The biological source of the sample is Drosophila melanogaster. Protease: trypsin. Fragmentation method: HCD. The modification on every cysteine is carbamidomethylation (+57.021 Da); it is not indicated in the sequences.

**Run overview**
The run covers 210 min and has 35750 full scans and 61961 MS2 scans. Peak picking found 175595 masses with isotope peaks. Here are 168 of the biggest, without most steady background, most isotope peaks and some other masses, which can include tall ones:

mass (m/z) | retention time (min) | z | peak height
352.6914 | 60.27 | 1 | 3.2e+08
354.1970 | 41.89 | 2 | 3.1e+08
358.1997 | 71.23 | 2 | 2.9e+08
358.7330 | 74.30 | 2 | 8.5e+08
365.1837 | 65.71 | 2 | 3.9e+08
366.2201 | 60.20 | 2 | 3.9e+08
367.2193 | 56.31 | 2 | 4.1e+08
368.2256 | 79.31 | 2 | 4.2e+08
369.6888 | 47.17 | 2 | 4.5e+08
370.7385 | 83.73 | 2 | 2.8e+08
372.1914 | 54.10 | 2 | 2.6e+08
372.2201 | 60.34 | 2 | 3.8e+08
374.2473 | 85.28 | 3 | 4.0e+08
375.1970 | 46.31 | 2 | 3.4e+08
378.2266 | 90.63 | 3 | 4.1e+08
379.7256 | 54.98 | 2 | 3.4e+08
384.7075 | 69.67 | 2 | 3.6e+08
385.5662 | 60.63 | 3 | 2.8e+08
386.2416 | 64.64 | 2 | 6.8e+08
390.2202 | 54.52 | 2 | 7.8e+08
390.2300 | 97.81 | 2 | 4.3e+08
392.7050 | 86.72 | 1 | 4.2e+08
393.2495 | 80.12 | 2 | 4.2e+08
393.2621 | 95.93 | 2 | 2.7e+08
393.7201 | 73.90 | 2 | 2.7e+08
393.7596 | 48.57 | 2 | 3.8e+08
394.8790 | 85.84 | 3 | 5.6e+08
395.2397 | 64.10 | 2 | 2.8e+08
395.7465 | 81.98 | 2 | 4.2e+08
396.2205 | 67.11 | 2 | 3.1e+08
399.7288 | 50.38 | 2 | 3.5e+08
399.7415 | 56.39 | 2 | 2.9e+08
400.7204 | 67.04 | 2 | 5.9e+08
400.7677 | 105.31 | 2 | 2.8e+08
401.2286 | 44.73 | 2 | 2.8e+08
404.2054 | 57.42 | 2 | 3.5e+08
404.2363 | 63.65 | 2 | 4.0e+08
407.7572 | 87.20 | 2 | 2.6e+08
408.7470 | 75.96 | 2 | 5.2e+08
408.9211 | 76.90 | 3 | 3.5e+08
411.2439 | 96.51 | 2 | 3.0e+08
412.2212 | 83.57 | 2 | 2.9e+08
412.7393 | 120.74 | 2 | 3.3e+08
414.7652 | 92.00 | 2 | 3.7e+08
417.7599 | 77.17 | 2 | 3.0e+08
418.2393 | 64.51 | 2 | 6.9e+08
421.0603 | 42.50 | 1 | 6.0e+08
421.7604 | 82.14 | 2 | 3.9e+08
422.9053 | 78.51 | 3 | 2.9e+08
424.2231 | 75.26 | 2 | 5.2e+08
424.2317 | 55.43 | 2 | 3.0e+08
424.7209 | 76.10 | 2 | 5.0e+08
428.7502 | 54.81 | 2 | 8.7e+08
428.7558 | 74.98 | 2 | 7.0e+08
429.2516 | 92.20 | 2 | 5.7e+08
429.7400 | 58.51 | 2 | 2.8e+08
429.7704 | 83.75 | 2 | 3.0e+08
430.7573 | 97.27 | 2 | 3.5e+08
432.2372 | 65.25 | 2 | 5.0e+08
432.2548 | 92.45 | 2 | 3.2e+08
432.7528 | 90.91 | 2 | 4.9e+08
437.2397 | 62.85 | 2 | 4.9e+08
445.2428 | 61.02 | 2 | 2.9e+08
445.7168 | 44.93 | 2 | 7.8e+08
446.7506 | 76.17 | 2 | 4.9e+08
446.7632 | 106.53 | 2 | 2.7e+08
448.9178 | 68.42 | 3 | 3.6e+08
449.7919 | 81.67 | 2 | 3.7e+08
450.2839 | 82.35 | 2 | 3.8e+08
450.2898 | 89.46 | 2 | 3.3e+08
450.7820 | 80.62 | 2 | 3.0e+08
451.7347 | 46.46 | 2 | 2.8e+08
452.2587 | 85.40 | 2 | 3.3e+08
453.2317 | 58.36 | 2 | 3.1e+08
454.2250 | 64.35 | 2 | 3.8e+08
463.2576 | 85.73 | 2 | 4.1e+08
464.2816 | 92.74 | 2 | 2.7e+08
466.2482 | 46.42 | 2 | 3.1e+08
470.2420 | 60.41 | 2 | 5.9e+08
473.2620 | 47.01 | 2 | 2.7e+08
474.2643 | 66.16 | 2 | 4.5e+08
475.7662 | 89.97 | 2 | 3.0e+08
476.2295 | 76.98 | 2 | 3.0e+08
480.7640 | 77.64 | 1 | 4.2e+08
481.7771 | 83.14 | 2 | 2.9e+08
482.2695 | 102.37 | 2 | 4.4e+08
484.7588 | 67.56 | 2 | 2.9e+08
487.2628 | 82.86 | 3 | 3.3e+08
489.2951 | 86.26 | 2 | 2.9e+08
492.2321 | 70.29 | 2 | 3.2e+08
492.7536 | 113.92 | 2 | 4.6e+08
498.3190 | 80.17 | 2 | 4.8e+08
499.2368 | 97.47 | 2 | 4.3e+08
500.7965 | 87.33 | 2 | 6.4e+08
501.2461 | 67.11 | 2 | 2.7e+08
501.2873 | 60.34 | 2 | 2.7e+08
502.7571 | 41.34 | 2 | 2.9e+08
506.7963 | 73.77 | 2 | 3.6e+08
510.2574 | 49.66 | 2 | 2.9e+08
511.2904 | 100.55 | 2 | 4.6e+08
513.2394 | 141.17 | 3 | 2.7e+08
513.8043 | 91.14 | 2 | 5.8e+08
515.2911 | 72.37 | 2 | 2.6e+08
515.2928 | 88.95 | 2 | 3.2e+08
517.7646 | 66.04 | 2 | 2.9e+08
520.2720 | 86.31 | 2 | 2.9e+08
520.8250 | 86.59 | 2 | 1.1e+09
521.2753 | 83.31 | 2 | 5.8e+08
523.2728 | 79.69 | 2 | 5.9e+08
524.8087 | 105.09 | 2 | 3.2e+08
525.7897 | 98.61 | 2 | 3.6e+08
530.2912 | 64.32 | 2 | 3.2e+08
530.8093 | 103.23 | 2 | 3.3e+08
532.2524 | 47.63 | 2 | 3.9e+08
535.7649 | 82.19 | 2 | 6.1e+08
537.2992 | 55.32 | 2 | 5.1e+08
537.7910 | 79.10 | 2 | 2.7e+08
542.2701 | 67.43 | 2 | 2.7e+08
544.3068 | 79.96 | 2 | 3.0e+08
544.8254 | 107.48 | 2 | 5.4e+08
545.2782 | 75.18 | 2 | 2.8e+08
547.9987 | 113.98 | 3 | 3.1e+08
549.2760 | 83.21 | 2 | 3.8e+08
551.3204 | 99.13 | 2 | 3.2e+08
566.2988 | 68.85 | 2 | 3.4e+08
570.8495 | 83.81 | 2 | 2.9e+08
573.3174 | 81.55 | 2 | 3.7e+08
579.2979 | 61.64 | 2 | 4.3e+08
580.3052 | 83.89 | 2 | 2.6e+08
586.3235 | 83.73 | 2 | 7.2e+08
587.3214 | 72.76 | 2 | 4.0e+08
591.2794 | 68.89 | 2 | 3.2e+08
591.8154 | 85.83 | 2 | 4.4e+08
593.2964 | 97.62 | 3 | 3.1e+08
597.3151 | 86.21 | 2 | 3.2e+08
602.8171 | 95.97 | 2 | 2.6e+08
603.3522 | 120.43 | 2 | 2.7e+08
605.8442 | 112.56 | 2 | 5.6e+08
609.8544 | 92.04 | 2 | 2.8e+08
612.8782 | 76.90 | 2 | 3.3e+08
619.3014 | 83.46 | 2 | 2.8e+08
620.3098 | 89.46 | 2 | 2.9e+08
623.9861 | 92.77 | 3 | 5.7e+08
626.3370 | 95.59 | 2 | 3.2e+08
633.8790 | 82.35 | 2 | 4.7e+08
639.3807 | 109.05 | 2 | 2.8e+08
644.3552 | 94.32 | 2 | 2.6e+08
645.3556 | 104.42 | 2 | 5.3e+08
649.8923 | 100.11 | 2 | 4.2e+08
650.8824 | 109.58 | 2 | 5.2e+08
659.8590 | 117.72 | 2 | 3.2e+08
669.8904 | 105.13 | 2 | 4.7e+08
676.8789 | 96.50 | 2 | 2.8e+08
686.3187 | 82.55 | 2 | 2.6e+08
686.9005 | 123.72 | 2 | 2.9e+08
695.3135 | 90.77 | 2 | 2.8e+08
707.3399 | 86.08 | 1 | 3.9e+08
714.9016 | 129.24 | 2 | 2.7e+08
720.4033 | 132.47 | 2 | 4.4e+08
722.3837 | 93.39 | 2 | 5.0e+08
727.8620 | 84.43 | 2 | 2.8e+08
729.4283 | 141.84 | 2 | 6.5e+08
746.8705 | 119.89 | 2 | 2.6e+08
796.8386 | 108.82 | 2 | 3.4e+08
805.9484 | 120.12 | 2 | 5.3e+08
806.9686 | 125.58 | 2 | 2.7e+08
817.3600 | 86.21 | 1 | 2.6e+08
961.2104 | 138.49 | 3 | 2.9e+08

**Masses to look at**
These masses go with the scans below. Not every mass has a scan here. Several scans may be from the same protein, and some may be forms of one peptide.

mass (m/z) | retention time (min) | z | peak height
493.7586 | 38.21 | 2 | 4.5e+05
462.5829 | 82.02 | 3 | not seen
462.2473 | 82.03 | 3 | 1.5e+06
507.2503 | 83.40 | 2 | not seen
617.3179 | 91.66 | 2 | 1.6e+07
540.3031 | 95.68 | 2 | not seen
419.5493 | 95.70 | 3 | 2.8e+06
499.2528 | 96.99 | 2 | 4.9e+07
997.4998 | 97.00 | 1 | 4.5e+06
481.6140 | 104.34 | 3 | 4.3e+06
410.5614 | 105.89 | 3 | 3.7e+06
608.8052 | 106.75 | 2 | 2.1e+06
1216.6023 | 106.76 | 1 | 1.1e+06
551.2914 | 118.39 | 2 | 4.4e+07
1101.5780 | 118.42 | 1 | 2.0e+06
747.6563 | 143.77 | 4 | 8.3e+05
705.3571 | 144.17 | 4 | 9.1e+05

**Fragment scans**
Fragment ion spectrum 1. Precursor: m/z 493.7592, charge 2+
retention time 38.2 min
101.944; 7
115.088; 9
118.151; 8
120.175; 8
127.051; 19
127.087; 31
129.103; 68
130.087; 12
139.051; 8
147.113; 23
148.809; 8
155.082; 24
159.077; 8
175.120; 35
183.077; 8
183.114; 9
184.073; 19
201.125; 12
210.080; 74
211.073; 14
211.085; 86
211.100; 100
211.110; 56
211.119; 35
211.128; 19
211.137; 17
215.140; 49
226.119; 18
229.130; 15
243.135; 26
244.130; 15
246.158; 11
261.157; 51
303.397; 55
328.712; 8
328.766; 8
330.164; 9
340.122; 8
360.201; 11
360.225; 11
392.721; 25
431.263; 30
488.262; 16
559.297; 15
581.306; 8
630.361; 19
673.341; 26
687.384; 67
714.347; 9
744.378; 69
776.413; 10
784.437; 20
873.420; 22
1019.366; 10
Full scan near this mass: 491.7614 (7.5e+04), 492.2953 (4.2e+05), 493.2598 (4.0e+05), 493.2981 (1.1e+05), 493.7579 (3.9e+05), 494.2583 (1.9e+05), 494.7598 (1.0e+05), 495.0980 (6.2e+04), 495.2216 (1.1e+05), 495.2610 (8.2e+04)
Identified fragments: y(1) = 175.120 | a(2) = 215.140 | y(2)-NH3 = 229.130 | b(2) = 243.135 | y(2) = 246.158 | y(3) = 360.201 | y(4) = 488.262 | y(5) = 559.297 | y(6) = 673.341 | y(7) = 744.378 | y(8) = 873.420
Candidates: {"IEANAQNAR": 0.99}
Protein: Daedalus, isoform A (daed, Q95TS8)

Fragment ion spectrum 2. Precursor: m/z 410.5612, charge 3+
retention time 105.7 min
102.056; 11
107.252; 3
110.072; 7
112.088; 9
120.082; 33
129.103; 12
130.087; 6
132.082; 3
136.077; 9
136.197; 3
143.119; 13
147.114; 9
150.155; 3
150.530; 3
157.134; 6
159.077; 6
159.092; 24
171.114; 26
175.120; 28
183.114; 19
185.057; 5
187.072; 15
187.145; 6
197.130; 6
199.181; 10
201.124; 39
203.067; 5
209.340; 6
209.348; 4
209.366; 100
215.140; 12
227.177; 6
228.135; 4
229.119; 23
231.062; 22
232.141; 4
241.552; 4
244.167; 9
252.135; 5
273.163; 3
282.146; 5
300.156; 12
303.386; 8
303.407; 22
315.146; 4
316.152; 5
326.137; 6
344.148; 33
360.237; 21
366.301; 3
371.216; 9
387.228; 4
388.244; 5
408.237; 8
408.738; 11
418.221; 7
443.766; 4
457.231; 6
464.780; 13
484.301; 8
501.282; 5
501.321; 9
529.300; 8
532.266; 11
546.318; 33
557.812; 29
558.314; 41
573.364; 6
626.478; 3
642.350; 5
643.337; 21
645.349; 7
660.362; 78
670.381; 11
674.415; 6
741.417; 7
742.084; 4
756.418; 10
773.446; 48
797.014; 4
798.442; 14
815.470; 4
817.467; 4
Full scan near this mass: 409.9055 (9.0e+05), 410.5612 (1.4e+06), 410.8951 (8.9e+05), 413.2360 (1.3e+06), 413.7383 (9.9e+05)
Identified fragments: Imm-R-NH3 = 112.088 | y(1)-H2O = 129.103 | y(1)-NH3 = 130.087 | y(1) = 147.114 | Imm-W = 159.092 | a(2) = 201.124 | b(2) = 229.119 | a(3) = 316.152 | b(3)-H2O = 326.137 | b(3) = 344.148 | y(3) = 360.237 | y(6)++ = 387.228 | y(7)++ = 443.766 | b(4) = 457.231 | y(8)++ = 501.282 | y(4) = 546.318 | y(5)-NH3 = 643.337 | y(5) = 660.362 | y(6)-NH3 = 756.418 | y(6) = 773.446
Candidates: {"LDDLLNWGRK": 0.99}
Protein: Probable NADH dehydrogenase [ubiquinone] iron-sulfur protein 7, mitochondrial (ND-20, Q9VXK7)

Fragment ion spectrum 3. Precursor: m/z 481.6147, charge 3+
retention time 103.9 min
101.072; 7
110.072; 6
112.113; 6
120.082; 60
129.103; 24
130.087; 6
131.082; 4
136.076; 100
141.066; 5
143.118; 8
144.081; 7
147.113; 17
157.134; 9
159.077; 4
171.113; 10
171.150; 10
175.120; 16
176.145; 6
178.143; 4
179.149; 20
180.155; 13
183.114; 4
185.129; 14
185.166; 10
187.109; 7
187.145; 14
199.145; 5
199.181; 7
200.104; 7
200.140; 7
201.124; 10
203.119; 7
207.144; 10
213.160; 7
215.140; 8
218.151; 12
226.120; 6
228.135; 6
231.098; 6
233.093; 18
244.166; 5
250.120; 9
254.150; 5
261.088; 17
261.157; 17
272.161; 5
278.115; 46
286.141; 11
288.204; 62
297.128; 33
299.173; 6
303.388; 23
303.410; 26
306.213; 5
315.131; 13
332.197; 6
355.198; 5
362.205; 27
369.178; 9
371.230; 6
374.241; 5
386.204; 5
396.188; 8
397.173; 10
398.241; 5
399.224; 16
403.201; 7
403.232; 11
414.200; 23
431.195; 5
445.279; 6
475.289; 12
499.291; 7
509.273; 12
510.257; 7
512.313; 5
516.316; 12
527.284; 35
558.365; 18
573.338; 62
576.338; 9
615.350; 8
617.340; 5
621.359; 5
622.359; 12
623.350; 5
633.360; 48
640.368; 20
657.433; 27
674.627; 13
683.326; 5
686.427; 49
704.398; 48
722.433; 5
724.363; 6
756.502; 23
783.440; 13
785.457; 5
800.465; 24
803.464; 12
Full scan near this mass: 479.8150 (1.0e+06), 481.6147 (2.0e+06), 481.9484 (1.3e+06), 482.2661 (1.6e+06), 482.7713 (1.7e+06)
Identified fragments: a(1) = 101.072 | y(1)-H2O = 129.103 | y(1)-NH3 = 130.087 | y(2)++ = 131.082 | y(1) = 147.113 | b(2) = 200.104 | internal VAG = 228.135 | internal GTL-H2O = 254.150 | y(2) = 261.157 | internal GTL = 272.161 | internal ADV = 286.141 | b(3) = 315.131 | y(3) = 362.205 | a(4) = 386.204 | b(4)-H2O = 396.188 | b(4)-NH3 = 397.173 | internal ADVI = 399.224 | b(4) = 414.200 | y(4) = 475.289 | a(5) = 499.291 | b(5)-H2O = 509.273 | b(5)-NH3 = 510.257 | b(5) = 527.284 | y(5) = 576.338 | y(6)-H2O = 615.350 | y(6) = 633.360 | b(6) = 640.368 | y(7) = 704.398 | y(8)-H2O = 785.457 | y(8) = 803.464
Candidates: {"QADVIIVAGTLTNK": 0.75, "QADVLIVAGTLTNK": 0.20}
Protein: Probable NADH dehydrogenase [ubiquinone] iron-sulfur protein 7, mitochondrial (ND-20, Q9VXK7)
Likely interfering peptide: YNLGLDLR (2+, m/z 482.27): y(1) = 175.120 | b(2) = 278.115 | y(2) = 288.204 | y(3) = 403.232 | y(4) = 516.316 | y(5) = 573.338 | y(6) = 686.427 | y(7) = 800.465

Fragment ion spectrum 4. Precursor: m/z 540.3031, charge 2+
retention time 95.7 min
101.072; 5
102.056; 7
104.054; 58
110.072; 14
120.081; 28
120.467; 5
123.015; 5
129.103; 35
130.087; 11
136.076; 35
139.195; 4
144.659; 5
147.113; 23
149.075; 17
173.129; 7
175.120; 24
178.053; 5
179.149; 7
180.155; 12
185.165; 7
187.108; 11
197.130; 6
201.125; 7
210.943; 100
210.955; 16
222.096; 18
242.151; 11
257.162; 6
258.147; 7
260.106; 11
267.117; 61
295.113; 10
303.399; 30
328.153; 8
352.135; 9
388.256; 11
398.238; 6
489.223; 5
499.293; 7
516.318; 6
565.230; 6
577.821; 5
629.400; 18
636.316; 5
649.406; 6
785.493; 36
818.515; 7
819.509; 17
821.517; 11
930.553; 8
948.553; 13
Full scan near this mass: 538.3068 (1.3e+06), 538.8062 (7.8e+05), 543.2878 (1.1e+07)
Identified fragments: Imm-Q = 101.072 | Imm-M = 104.054 | y(1)-H2O = 129.103 | y(1)-NH3 = 130.087 | Imm-Y = 136.076 | y(1) = 147.113 | y(2)-H2O = 257.162 | y(2)-NH3 = 258.147 | a(2) = 267.117 | b(2) = 295.113 | b(3) = 352.135 | y(3) = 388.256 | y(4)-NH3 = 499.293 | y(4) = 516.318 | y(5) = 629.400 | y(7) = 785.493 | y(8) = 948.553
Candidates: {"MYGVLQLQK": 0.99}
Protein: Probable NADH dehydrogenase [ubiquinone] iron-sulfur protein 7, mitochondrial (ND-20, Q9VXK7)

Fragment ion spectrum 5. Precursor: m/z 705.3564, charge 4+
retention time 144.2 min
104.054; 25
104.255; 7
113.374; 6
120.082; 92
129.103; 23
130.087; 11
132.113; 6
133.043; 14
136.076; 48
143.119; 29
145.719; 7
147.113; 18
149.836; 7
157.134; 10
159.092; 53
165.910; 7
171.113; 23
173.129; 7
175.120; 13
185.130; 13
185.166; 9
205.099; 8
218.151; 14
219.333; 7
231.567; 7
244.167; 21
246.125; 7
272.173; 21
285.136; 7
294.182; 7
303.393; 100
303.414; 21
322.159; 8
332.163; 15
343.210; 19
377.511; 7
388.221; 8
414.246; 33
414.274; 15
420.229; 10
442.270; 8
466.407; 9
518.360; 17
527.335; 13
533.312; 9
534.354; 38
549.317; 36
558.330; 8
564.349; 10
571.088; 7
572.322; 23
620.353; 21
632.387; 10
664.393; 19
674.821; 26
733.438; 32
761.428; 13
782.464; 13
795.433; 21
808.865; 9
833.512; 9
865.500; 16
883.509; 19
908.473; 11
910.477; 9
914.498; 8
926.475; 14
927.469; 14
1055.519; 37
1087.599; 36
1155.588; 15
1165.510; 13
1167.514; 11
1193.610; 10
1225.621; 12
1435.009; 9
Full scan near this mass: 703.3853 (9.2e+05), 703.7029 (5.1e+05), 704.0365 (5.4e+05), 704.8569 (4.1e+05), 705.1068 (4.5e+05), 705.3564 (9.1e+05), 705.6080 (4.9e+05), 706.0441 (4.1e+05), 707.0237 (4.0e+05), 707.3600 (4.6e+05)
Identified fragments: Imm-M = 104.054 | Imm-F = 120.082 | Imm-C(cam) = 133.043 | Imm-W = 159.092 | y(1) = 175.120 | y(2) = 272.173 | y(3) = 343.210 | y(4) = 414.246 | y(5) = 527.335 | b(5) = 572.322 | y(6) = 664.393 | b(7) = 782.464 | y(7) = 795.433 | y(14)++ = 808.865 | b(8)-H2O = 865.500 | b(8) = 883.509 | y(8) = 926.475 | y(9) = 1055.519 | b(10) = 1087.599 | y(11) = 1225.621
Candidates: {"KGSIWPLTFGLACCAVEMMHIAAPR at M+2": 0.75, "KGSLWPLTFGLACCAVEMMHIAAPR at M+2": 0.25}
Protein: Probable NADH dehydrogenase [ubiquinone] iron-sulfur protein 7, mitochondrial (ND-20, Q9VXK7)

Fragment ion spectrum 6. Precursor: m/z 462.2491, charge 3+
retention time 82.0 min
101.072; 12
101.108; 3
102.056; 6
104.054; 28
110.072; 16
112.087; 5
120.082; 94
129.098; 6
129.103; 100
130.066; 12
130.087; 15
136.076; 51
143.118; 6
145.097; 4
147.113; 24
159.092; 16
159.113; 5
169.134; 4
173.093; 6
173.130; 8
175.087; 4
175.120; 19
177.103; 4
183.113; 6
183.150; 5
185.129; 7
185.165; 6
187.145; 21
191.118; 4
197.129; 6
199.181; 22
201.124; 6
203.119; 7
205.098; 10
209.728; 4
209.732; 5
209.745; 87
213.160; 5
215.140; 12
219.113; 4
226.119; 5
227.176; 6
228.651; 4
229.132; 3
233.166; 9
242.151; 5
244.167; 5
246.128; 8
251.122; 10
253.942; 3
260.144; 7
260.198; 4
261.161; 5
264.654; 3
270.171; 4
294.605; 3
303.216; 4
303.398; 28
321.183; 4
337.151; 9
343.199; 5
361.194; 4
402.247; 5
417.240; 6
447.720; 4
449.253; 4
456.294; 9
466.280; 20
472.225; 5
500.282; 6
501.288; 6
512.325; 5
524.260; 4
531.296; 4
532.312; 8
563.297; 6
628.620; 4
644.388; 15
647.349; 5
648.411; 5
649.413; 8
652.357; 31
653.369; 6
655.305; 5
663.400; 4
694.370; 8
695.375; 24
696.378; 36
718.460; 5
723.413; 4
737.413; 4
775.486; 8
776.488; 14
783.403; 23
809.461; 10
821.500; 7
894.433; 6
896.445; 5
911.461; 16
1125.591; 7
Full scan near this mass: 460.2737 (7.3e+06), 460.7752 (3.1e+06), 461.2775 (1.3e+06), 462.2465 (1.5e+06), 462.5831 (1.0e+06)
Identified fragments: Imm-Q = 101.072 | Imm-K = 101.108 | Imm-M = 104.054 | Imm-R-NH3 = 112.087 | y(1)-H2O = 129.103 | y(1)-NH3 = 130.087 | Imm-Y = 136.076 | y(1) = 147.113 | Imm-W = 159.092 | b(4)-NH3++ = 229.132 | b(2) = 260.144 | y(2) = 303.216 | internal TLQ = 343.199 | b(3) = 361.194 | y(6)-NH3++ = 447.720 | y(3)-NH3 = 449.253 | y(3) = 466.280 | y(8)++ = 563.297 | y(4) = 652.357 | y(5) = 783.403 | y(6)-NH3 = 894.433 | y(6) = 911.461 | y(8) = 1125.591
Candidates: {"MKTLQMWYRK": 0.99}
Protein: Probable NADH dehydrogenase [ubiquinone] iron-sulfur protein 7, mitochondrial (ND-20, Q9VXK7)

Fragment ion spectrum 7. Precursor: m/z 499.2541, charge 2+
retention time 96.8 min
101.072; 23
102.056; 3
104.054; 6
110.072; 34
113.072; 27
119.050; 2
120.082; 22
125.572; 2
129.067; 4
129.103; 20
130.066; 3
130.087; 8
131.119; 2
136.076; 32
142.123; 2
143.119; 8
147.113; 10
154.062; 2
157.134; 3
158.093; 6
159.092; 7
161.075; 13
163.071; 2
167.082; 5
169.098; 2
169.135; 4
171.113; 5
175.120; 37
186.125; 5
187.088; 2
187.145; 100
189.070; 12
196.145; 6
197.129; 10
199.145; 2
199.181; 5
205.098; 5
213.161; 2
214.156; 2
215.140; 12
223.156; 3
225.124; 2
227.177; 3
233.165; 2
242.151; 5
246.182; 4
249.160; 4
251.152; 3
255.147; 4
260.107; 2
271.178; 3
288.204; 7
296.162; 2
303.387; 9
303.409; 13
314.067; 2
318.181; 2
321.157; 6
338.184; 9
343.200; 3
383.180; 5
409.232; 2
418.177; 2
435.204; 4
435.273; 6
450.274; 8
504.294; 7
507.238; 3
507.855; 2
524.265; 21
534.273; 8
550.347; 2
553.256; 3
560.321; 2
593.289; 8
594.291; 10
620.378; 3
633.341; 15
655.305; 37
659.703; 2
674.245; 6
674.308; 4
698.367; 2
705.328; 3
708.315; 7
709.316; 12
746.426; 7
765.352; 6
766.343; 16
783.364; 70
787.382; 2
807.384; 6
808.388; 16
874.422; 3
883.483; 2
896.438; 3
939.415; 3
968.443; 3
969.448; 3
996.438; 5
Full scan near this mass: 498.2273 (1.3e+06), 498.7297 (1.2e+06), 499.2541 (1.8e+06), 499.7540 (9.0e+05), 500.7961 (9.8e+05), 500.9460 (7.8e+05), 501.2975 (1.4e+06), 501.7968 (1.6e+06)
Identified fragments: Imm-Q = 101.072 | Imm-M = 104.054 | Imm-Y = 136.076 | y(1)-NH3 = 158.093 | Imm-W = 159.092 | y(1) = 175.120 | a(2) = 187.145 | b(2)-H2O = 197.129 | internal LQ-CO = 214.156 | b(2) = 215.140 | internal LQ = 242.151 | internal QM = 260.107 | y(2)-NH3 = 321.157 | y(2) = 338.184 | b(3) = 343.200 | y(3)-NH3 = 507.238 | y(3) = 524.265 | y(4) = 655.305 | y(5)-NH3 = 766.343 | y(5) = 783.364
Candidates: {"TLQMWYR": 0.99}
Protein: Probable NADH dehydrogenase [ubiquinone] iron-sulfur protein 7, mitochondrial (ND-20, Q9VXK7)

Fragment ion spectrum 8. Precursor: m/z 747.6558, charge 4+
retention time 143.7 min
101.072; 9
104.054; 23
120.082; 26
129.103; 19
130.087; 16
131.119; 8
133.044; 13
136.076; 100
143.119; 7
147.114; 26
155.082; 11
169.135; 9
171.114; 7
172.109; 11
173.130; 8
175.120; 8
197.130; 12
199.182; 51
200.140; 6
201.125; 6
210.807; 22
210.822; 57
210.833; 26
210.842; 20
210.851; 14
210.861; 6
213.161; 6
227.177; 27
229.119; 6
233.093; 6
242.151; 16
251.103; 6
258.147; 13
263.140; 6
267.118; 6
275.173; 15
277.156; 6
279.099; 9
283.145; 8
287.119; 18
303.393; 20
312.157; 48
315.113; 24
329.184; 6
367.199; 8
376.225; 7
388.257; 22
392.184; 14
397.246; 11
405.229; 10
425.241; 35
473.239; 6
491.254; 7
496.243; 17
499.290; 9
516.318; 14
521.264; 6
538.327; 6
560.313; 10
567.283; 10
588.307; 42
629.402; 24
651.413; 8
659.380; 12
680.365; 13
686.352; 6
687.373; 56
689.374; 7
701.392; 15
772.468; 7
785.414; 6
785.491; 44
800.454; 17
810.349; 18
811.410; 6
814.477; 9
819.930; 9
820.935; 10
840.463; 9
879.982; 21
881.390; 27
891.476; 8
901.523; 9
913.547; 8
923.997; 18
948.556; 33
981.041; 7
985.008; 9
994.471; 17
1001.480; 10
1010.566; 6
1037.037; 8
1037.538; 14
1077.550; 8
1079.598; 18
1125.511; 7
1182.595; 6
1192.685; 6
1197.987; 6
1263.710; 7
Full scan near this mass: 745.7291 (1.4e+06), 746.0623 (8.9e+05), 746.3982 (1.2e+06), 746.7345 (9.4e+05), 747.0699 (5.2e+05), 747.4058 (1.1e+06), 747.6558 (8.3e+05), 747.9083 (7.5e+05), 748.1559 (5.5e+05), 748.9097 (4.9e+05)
Identified fragments: Imm-Q = 101.072 | Imm-M = 104.054 | y(1)-H2O = 129.103 | y(1)-NH3 = 130.087 | Imm-C(cam) = 133.044 | Imm-Y = 136.076 | y(1) = 147.114 | a(2) = 199.182 | b(2) = 227.177 | y(2)-NH3 = 258.147 | y(2) = 275.173 | internal PVD = 312.157 | internal PGC = 315.113 | internal PPTA = 367.199 | internal IYV = 376.225 | y(3) = 388.257 | internal DIY = 392.184 | internal IPVD = 425.241 | internal VDIY = 491.254 | internal PPTAE = 496.243 | y(4)-NH3 = 499.290 | y(4) = 516.318 | b(5) = 538.327 | internal PPTAEA = 567.283 | internal PVDIY = 588.307 | y(5) = 629.402 | b(6) = 651.413 | internal PVDIYV = 687.373 | y(7) = 785.491 | b(7) = 814.477 | y(16)++ = 879.982 | b(8) = 913.547 | y(8) = 948.556 | y(19)++ = 1037.037 | y(19)++ M+1 = 1037.538 | y(9) = 1079.598 | y(10) = 1192.685 | y(11) = 1263.710
Candidates: {"IIPVDIYVPGCPPTAEALMYGVLQLQK at M+2": 0.99}
Protein: Probable NADH dehydrogenase [ubiquinone] iron-sulfur protein 7, mitochondrial (ND-20, Q9VXK7)

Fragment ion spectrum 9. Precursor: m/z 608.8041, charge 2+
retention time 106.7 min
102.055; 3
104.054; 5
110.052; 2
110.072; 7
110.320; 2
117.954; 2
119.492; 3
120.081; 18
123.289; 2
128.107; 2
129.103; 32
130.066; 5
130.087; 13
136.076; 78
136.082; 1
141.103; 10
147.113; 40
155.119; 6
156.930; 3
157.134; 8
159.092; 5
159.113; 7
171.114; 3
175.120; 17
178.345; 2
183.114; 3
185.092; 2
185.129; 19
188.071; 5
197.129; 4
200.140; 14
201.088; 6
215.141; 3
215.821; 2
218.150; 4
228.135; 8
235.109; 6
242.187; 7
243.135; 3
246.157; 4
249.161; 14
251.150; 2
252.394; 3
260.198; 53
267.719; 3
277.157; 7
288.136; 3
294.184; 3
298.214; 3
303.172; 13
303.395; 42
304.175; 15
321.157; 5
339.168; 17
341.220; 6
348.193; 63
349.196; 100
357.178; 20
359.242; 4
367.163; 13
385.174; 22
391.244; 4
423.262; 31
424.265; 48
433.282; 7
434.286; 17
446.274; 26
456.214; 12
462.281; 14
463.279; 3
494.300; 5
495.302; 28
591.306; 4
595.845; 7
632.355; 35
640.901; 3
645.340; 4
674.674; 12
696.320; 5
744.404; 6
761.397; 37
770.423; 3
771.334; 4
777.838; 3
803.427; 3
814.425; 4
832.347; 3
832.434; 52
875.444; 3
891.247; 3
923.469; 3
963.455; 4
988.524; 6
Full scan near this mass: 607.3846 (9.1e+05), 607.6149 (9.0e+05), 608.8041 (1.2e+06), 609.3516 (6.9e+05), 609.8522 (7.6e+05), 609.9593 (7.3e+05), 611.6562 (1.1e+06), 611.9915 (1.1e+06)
Identified fragments: Imm-E = 102.055 | Imm-W = 159.092 | y(1) = 175.120 | y(2) = 246.157 | a(4) = 357.178 | y(3) = 359.242 | b(4)-H2O = 367.163 | b(4) = 385.174 | y(4) = 446.274 | b(5) = 456.214 | y(5) = 632.355 | y(6) = 761.397 | b(7) = 771.334 | y(7)-H2O = 814.425 | y(7) = 832.434
Candidates: {"(pyro)-QSSVAEWSLAR": 0.99}
Protein: Probable NADH dehydrogenase [ubiquinone] iron-sulfur protein 7, mitochondrial (ND-20, Q9VXK7)

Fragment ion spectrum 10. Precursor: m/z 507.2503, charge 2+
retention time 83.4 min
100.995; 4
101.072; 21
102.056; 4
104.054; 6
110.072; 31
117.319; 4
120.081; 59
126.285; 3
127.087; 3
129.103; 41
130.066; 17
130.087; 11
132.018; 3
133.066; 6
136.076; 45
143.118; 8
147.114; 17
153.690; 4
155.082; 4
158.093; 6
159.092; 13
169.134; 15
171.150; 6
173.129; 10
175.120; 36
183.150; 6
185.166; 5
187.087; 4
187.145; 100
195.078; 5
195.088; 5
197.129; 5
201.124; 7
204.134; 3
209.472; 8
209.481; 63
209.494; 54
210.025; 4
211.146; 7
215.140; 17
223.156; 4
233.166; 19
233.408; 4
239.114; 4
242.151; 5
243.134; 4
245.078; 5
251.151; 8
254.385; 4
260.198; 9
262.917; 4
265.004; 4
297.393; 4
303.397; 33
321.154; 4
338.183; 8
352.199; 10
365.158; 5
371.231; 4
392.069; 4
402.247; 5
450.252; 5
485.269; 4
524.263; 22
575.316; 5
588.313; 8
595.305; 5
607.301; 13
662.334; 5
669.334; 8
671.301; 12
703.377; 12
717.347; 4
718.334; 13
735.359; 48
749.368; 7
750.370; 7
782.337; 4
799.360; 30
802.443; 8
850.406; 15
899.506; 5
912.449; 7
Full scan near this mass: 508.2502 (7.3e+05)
Against scan 7, the neutral mass is about 15.99 Da heavier. The peaks in common include that scan's b(2), y(1), y(2) and y(3). Moved by the same mass: that scan's y(4) to 671.301, y(5) to 799.360.
Identified fragments: Imm-Q = 101.072 | Imm-M = 104.054 | Imm-Y = 136.076 | y(1)-NH3 = 158.093 | Imm-W = 159.092 | y(1) = 175.120 | a(2) = 187.145 | b(2)-H2O = 197.129 | b(2) = 215.140 | y(2)-NH3 = 321.154 | y(2) = 338.183 | y(3) = 524.263 | y(4)-CH4SO = 607.301 | y(4) = 671.301 | y(5)-CH4SO = 735.359 | y(5)-NH3 = 782.337 | y(5) = 799.360 | y(6) = 912.449
Candidates: {"TLQM(ox)WYR": 0.99}
Protein: Probable NADH dehydrogenase [ubiquinone] iron-sulfur protein 7, mitochondrial (ND-20, Q9VXK7)

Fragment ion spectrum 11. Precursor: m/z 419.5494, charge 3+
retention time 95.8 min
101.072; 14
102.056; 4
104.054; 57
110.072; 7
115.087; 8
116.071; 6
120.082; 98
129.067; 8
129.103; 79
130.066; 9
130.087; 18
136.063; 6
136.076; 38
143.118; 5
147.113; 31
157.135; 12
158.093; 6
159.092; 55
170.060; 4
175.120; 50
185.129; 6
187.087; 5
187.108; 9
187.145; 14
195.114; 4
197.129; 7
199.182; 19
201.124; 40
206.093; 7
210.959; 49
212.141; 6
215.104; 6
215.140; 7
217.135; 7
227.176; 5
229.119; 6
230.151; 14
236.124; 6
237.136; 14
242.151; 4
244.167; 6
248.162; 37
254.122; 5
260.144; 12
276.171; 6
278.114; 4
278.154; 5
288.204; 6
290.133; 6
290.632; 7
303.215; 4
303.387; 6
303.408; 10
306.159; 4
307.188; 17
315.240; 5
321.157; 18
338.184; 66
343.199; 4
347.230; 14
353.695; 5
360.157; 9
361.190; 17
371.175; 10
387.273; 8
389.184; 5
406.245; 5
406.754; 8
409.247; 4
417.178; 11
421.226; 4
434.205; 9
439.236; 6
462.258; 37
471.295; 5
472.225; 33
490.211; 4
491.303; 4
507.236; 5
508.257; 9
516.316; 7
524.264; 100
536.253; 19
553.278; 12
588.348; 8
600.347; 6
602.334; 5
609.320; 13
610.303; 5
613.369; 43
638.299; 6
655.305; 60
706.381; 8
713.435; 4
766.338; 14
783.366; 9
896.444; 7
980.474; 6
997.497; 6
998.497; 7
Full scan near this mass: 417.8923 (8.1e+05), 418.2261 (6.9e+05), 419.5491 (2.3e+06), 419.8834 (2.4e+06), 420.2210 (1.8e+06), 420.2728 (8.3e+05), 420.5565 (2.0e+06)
Compared with scan 6, this peptide measures about 128.10 Da lighter. The peaks in common include that scan's b(2) and b(3). Shifted by that mass: scan 6's y(2) to 175.120 (y(1) here), y(3) to 338.184 (y(2) here), y(4) to 524.264 (y(3) here), y(5) to 655.305 (y(4) here), y(6) to 783.366 (y(5) here).
Identified fragments: Imm-Q = 101.072 | Imm-M = 104.054 | Imm-Y = 136.076 | y(1)-NH3 = 158.093 | Imm-W = 159.092 | y(1) = 175.120 | y(3)-NH3++ = 254.122 | b(2) = 260.144 | y(2)-NH3 = 321.157 | y(2) = 338.184 | internal TLQ = 343.199 | b(3) = 361.190 | internal KTLQ = 471.295 | y(3)-NH3 = 507.236 | y(3) = 524.264 | b(5) = 602.334 | y(4) = 655.305 | y(5)-NH3 = 766.338 | y(5) = 783.366 | y(6) = 896.444 | y(7)-NH3 = 980.474 | y(7) = 997.497 | y(7) M+1 = 998.497
Candidates: {"MKTLQMWYR": 0.99}
Protein: Probable NADH dehydrogenase [ubiquinone] iron-sulfur protein 7, mitochondrial (ND-20, Q9VXK7)
Likely interfering peptide: FKYNPFDVTK (3+, m/z 420.22): y(1) = 147.113 | y(2) = 248.162 | b(2) = 276.171 | y(3) = 347.230 | b(3) = 439.236 | y(4) = 462.258 | b(4) = 553.278 | y(6) = 706.381

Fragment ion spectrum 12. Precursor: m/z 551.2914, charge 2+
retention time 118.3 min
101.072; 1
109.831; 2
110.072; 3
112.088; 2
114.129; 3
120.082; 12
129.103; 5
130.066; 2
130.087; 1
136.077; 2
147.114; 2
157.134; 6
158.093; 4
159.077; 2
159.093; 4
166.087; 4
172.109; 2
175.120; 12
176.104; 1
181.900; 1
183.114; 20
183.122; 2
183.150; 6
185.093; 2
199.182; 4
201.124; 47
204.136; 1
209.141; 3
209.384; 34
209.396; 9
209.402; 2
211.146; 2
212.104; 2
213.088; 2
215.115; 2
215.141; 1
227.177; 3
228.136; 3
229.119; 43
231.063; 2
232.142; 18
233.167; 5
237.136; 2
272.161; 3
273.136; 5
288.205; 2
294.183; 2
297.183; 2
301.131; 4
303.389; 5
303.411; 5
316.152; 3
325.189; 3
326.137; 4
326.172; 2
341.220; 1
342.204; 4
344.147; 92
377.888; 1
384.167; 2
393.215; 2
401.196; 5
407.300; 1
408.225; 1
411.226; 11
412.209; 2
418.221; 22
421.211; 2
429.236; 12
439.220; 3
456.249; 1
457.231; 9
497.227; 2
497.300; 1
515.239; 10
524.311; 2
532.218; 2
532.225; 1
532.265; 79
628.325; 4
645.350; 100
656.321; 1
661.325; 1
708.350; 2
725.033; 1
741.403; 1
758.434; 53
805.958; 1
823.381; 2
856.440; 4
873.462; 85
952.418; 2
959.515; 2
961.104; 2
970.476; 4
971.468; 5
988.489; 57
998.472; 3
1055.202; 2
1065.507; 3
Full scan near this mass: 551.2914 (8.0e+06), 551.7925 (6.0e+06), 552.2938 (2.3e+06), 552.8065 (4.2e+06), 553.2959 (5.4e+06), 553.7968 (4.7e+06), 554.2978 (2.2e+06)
Compared with scan 2, this peptide measures about 128.09 Da lighter. The peaks in common include that scan's b(2), b(3) and b(4). Moved by the same mass: scan 2's y(3) to 232.142 (y(2) here), y(4) to 418.221 (y(3) here), y(5) to 532.265 (y(4) here), y(6) to 645.350 (y(5) here).
Identified fragments: Imm-R-NH3 = 112.088 | y(1)-NH3 = 158.093 | Imm-W = 159.093 | y(1) = 175.120 | internal LL-CO = 199.182 | a(2) = 201.124 | y(2)-NH3 = 215.115 | internal LL = 227.177 | internal LN = 228.136 | b(2) = 229.119 | internal DD = 231.063 | y(2) = 232.142 | internal NW-CO = 273.136 | internal NW = 301.131 | a(3) = 316.152 | b(3)-H2O = 326.137 | internal LLN = 341.220 | internal DLL = 342.204 | b(3) = 344.147 | y(3)-NH3 = 401.196 | y(3) = 418.221 | a(4) = 429.236 | b(4)-H2O = 439.220 | internal DLLN = 456.249 | b(4) = 457.231 | y(4)-NH3 = 515.239 | y(4) = 532.265 | y(5)-NH3 = 628.325 | y(5) = 645.350 | y(6)-NH3 = 741.403 | y(6) = 758.434 | y(7)-NH3 = 856.440 | y(7) = 873.462 | y(8)-H2O = 970.476 | y(8)-NH3 = 971.468 | y(8) = 988.489
Candidates: {"LDDLLNWGR": 0.99}
Protein: Probable NADH dehydrogenase [ubiquinone] iron-sulfur protein 7, mitochondrial (ND-20, Q9VXK7)

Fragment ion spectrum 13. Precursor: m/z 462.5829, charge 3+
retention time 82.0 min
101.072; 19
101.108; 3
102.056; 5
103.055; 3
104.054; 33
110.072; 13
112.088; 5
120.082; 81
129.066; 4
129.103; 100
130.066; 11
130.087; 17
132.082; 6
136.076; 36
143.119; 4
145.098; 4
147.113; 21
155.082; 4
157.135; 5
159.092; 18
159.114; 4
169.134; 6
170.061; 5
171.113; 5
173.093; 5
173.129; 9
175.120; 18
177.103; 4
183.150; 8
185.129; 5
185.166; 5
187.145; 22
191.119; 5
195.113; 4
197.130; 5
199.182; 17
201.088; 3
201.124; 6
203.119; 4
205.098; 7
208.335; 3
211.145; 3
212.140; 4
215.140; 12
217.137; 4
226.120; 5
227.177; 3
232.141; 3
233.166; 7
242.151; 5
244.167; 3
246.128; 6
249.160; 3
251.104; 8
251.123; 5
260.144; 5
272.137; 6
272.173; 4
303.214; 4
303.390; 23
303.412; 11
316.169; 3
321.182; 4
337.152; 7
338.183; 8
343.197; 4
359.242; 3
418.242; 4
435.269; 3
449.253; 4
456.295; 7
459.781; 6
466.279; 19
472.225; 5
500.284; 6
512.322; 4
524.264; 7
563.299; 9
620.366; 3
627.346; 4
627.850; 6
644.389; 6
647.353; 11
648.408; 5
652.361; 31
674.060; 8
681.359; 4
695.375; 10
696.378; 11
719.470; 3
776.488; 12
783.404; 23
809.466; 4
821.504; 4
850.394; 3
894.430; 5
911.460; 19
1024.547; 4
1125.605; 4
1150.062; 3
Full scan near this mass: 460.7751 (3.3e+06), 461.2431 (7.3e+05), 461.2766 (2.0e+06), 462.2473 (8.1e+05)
Identified fragments: Imm-Q = 101.072 | Imm-K = 101.108 | Imm-M = 104.054 | Imm-R-NH3 = 112.088 | y(1)-H2O = 129.103 | y(1)-NH3 = 130.087 | Imm-Y = 136.076 | y(1) = 147.113 | Imm-W = 159.092 | b(2) = 260.144 | y(2) = 303.214 | internal TLQ = 343.197 | y(3)-NH3 = 449.253 | y(3) = 466.279 | y(8)++ = 563.299 | y(9)++ = 627.346 | y(9)++ M+1 = 627.850 | y(4) = 652.361 | y(5) = 783.404 | y(6)-NH3 = 894.430 | y(6) = 911.460 | y(7) = 1024.547 | y(8) = 1125.605
Candidates: {"MKTLQMWYRK at M+1": 0.99}
Protein: Probable NADH dehydrogenase [ubiquinone] iron-sulfur protein 7, mitochondrial (ND-20, Q9VXK7)

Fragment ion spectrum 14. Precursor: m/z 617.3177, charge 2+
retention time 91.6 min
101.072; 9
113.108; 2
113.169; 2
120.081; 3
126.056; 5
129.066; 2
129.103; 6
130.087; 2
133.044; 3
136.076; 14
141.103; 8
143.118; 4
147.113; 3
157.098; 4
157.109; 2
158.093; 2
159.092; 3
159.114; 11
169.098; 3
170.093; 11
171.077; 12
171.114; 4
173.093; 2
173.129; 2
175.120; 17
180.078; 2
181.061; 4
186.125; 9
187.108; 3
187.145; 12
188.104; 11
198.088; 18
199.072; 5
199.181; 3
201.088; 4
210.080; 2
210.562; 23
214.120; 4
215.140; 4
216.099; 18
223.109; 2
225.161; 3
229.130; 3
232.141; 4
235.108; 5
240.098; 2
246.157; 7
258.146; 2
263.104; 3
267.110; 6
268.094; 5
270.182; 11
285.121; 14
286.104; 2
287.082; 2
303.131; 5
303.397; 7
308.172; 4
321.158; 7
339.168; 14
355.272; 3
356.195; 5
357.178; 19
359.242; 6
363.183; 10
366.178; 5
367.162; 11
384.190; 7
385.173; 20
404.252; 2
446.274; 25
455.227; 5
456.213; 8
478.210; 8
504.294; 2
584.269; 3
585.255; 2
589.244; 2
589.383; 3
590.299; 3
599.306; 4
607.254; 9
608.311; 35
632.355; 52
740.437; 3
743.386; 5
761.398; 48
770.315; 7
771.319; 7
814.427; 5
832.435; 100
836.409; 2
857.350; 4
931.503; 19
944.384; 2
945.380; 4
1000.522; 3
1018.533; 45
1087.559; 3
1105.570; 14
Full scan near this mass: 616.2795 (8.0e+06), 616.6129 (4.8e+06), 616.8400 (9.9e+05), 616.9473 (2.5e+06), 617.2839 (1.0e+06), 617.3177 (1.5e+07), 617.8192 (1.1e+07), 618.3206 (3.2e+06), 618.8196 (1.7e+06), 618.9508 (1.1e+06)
Compared with scan 9, this peptide measures about 17.03 Da heavier. Shared peaks include scan 9's y(1), y(2), y(3), y(4), y(5), y(6) and y(7).
Identified fragments: a(1) = 101.072 | internal VA-CO = 143.118 | y(1)-H2O = 157.109 | y(1)-NH3 = 158.093 | Imm-W = 159.092 | internal SV-CO = 159.114 | internal SV-H2O = 169.098 | internal VA = 171.114 | internal AE-CO = 173.093 | y(1) = 175.120 | internal SV = 187.108 | a(2) = 188.104 | b(2)-H2O = 198.088 | b(2)-NH3 = 199.072 | internal AE = 201.088 | b(2) = 216.099 | y(2)-NH3 = 229.130 | y(2) = 246.157 | internal SVA = 258.146 | b(3)-H2O = 285.121 | b(3)-NH3 = 286.104 | b(3) = 303.131 | y(3) = 359.242 | b(4)-H2O = 384.190 | b(4)-NH3 = 385.173 | y(4) = 446.274 | b(5)-H2O = 455.227 | b(5)-NH3 = 456.213 | b(6)-H2O = 584.269 | b(6)-NH3 = 585.255 | parent-H2O++ = 608.311 | y(5) = 632.355 | y(6)-H2O = 743.386 | y(6) = 761.398 | y(7)-H2O = 814.427 | y(7) = 832.435 | y(8) = 931.503 | y(9)-H2O = 1000.522 | y(9) = 1018.533 | y(10)-H2O = 1087.559 | y(10) = 1105.570
Candidates: {"QSSVAEWSLAR": 0.99}
Protein: Probable NADH dehydrogenase [ubiquinone] iron-sulfur protein 7, mitochondrial (ND-20, Q9VXK7)

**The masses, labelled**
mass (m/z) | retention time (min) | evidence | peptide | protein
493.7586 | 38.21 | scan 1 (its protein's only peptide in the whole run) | IEANAQNAR | daed (rests on one peptide)
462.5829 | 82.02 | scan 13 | MKTLQMWYRK at M+1 | ND-20
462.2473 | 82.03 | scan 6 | MKTLQMWYRK | ND-20
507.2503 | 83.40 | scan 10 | TLQM(ox)WYR | ND-20
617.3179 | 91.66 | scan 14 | QSSVAEWSLAR | ND-20
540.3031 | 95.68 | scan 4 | MYGVLQLQK | ND-20
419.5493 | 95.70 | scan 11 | MKTLQMWYR | ND-20
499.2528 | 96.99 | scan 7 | TLQMWYR | ND-20
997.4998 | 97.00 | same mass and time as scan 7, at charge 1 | TLQMWYR | ND-20
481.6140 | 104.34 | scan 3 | QADVIIVAGTLTNK (I or L uncertain) | ND-20
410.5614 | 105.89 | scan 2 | LDDLLNWGRK | ND-20
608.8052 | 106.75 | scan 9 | (pyro)-QSSVAEWSLAR | ND-20
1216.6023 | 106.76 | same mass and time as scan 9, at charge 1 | (pyro)-QSSVAEWSLAR | ND-20
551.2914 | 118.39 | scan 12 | LDDLLNWGR | ND-20
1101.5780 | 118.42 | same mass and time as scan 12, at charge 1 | LDDLLNWGR | ND-20
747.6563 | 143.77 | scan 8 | IIPVDIYVPGCPPTAEALMYGVLQLQK at M+2 | ND-20
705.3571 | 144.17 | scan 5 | KGSIWPLTFGLACCAVEMMHIAAPR at M+2 (I or L uncertain) | ND-20

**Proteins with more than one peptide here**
- Scans 2, 3, 4, 5, 6, 7, 8, 9, 10, 11, 12, 13 and 14: 10 peptides of Probable NADH dehydrogenase [ubiquinone] iron-sulfur protein 7, mitochondrial (ND-20, Q9VXK7). These scans cover residues 64-108, 124-137, 181-207 and 212-221 of its 221 residues.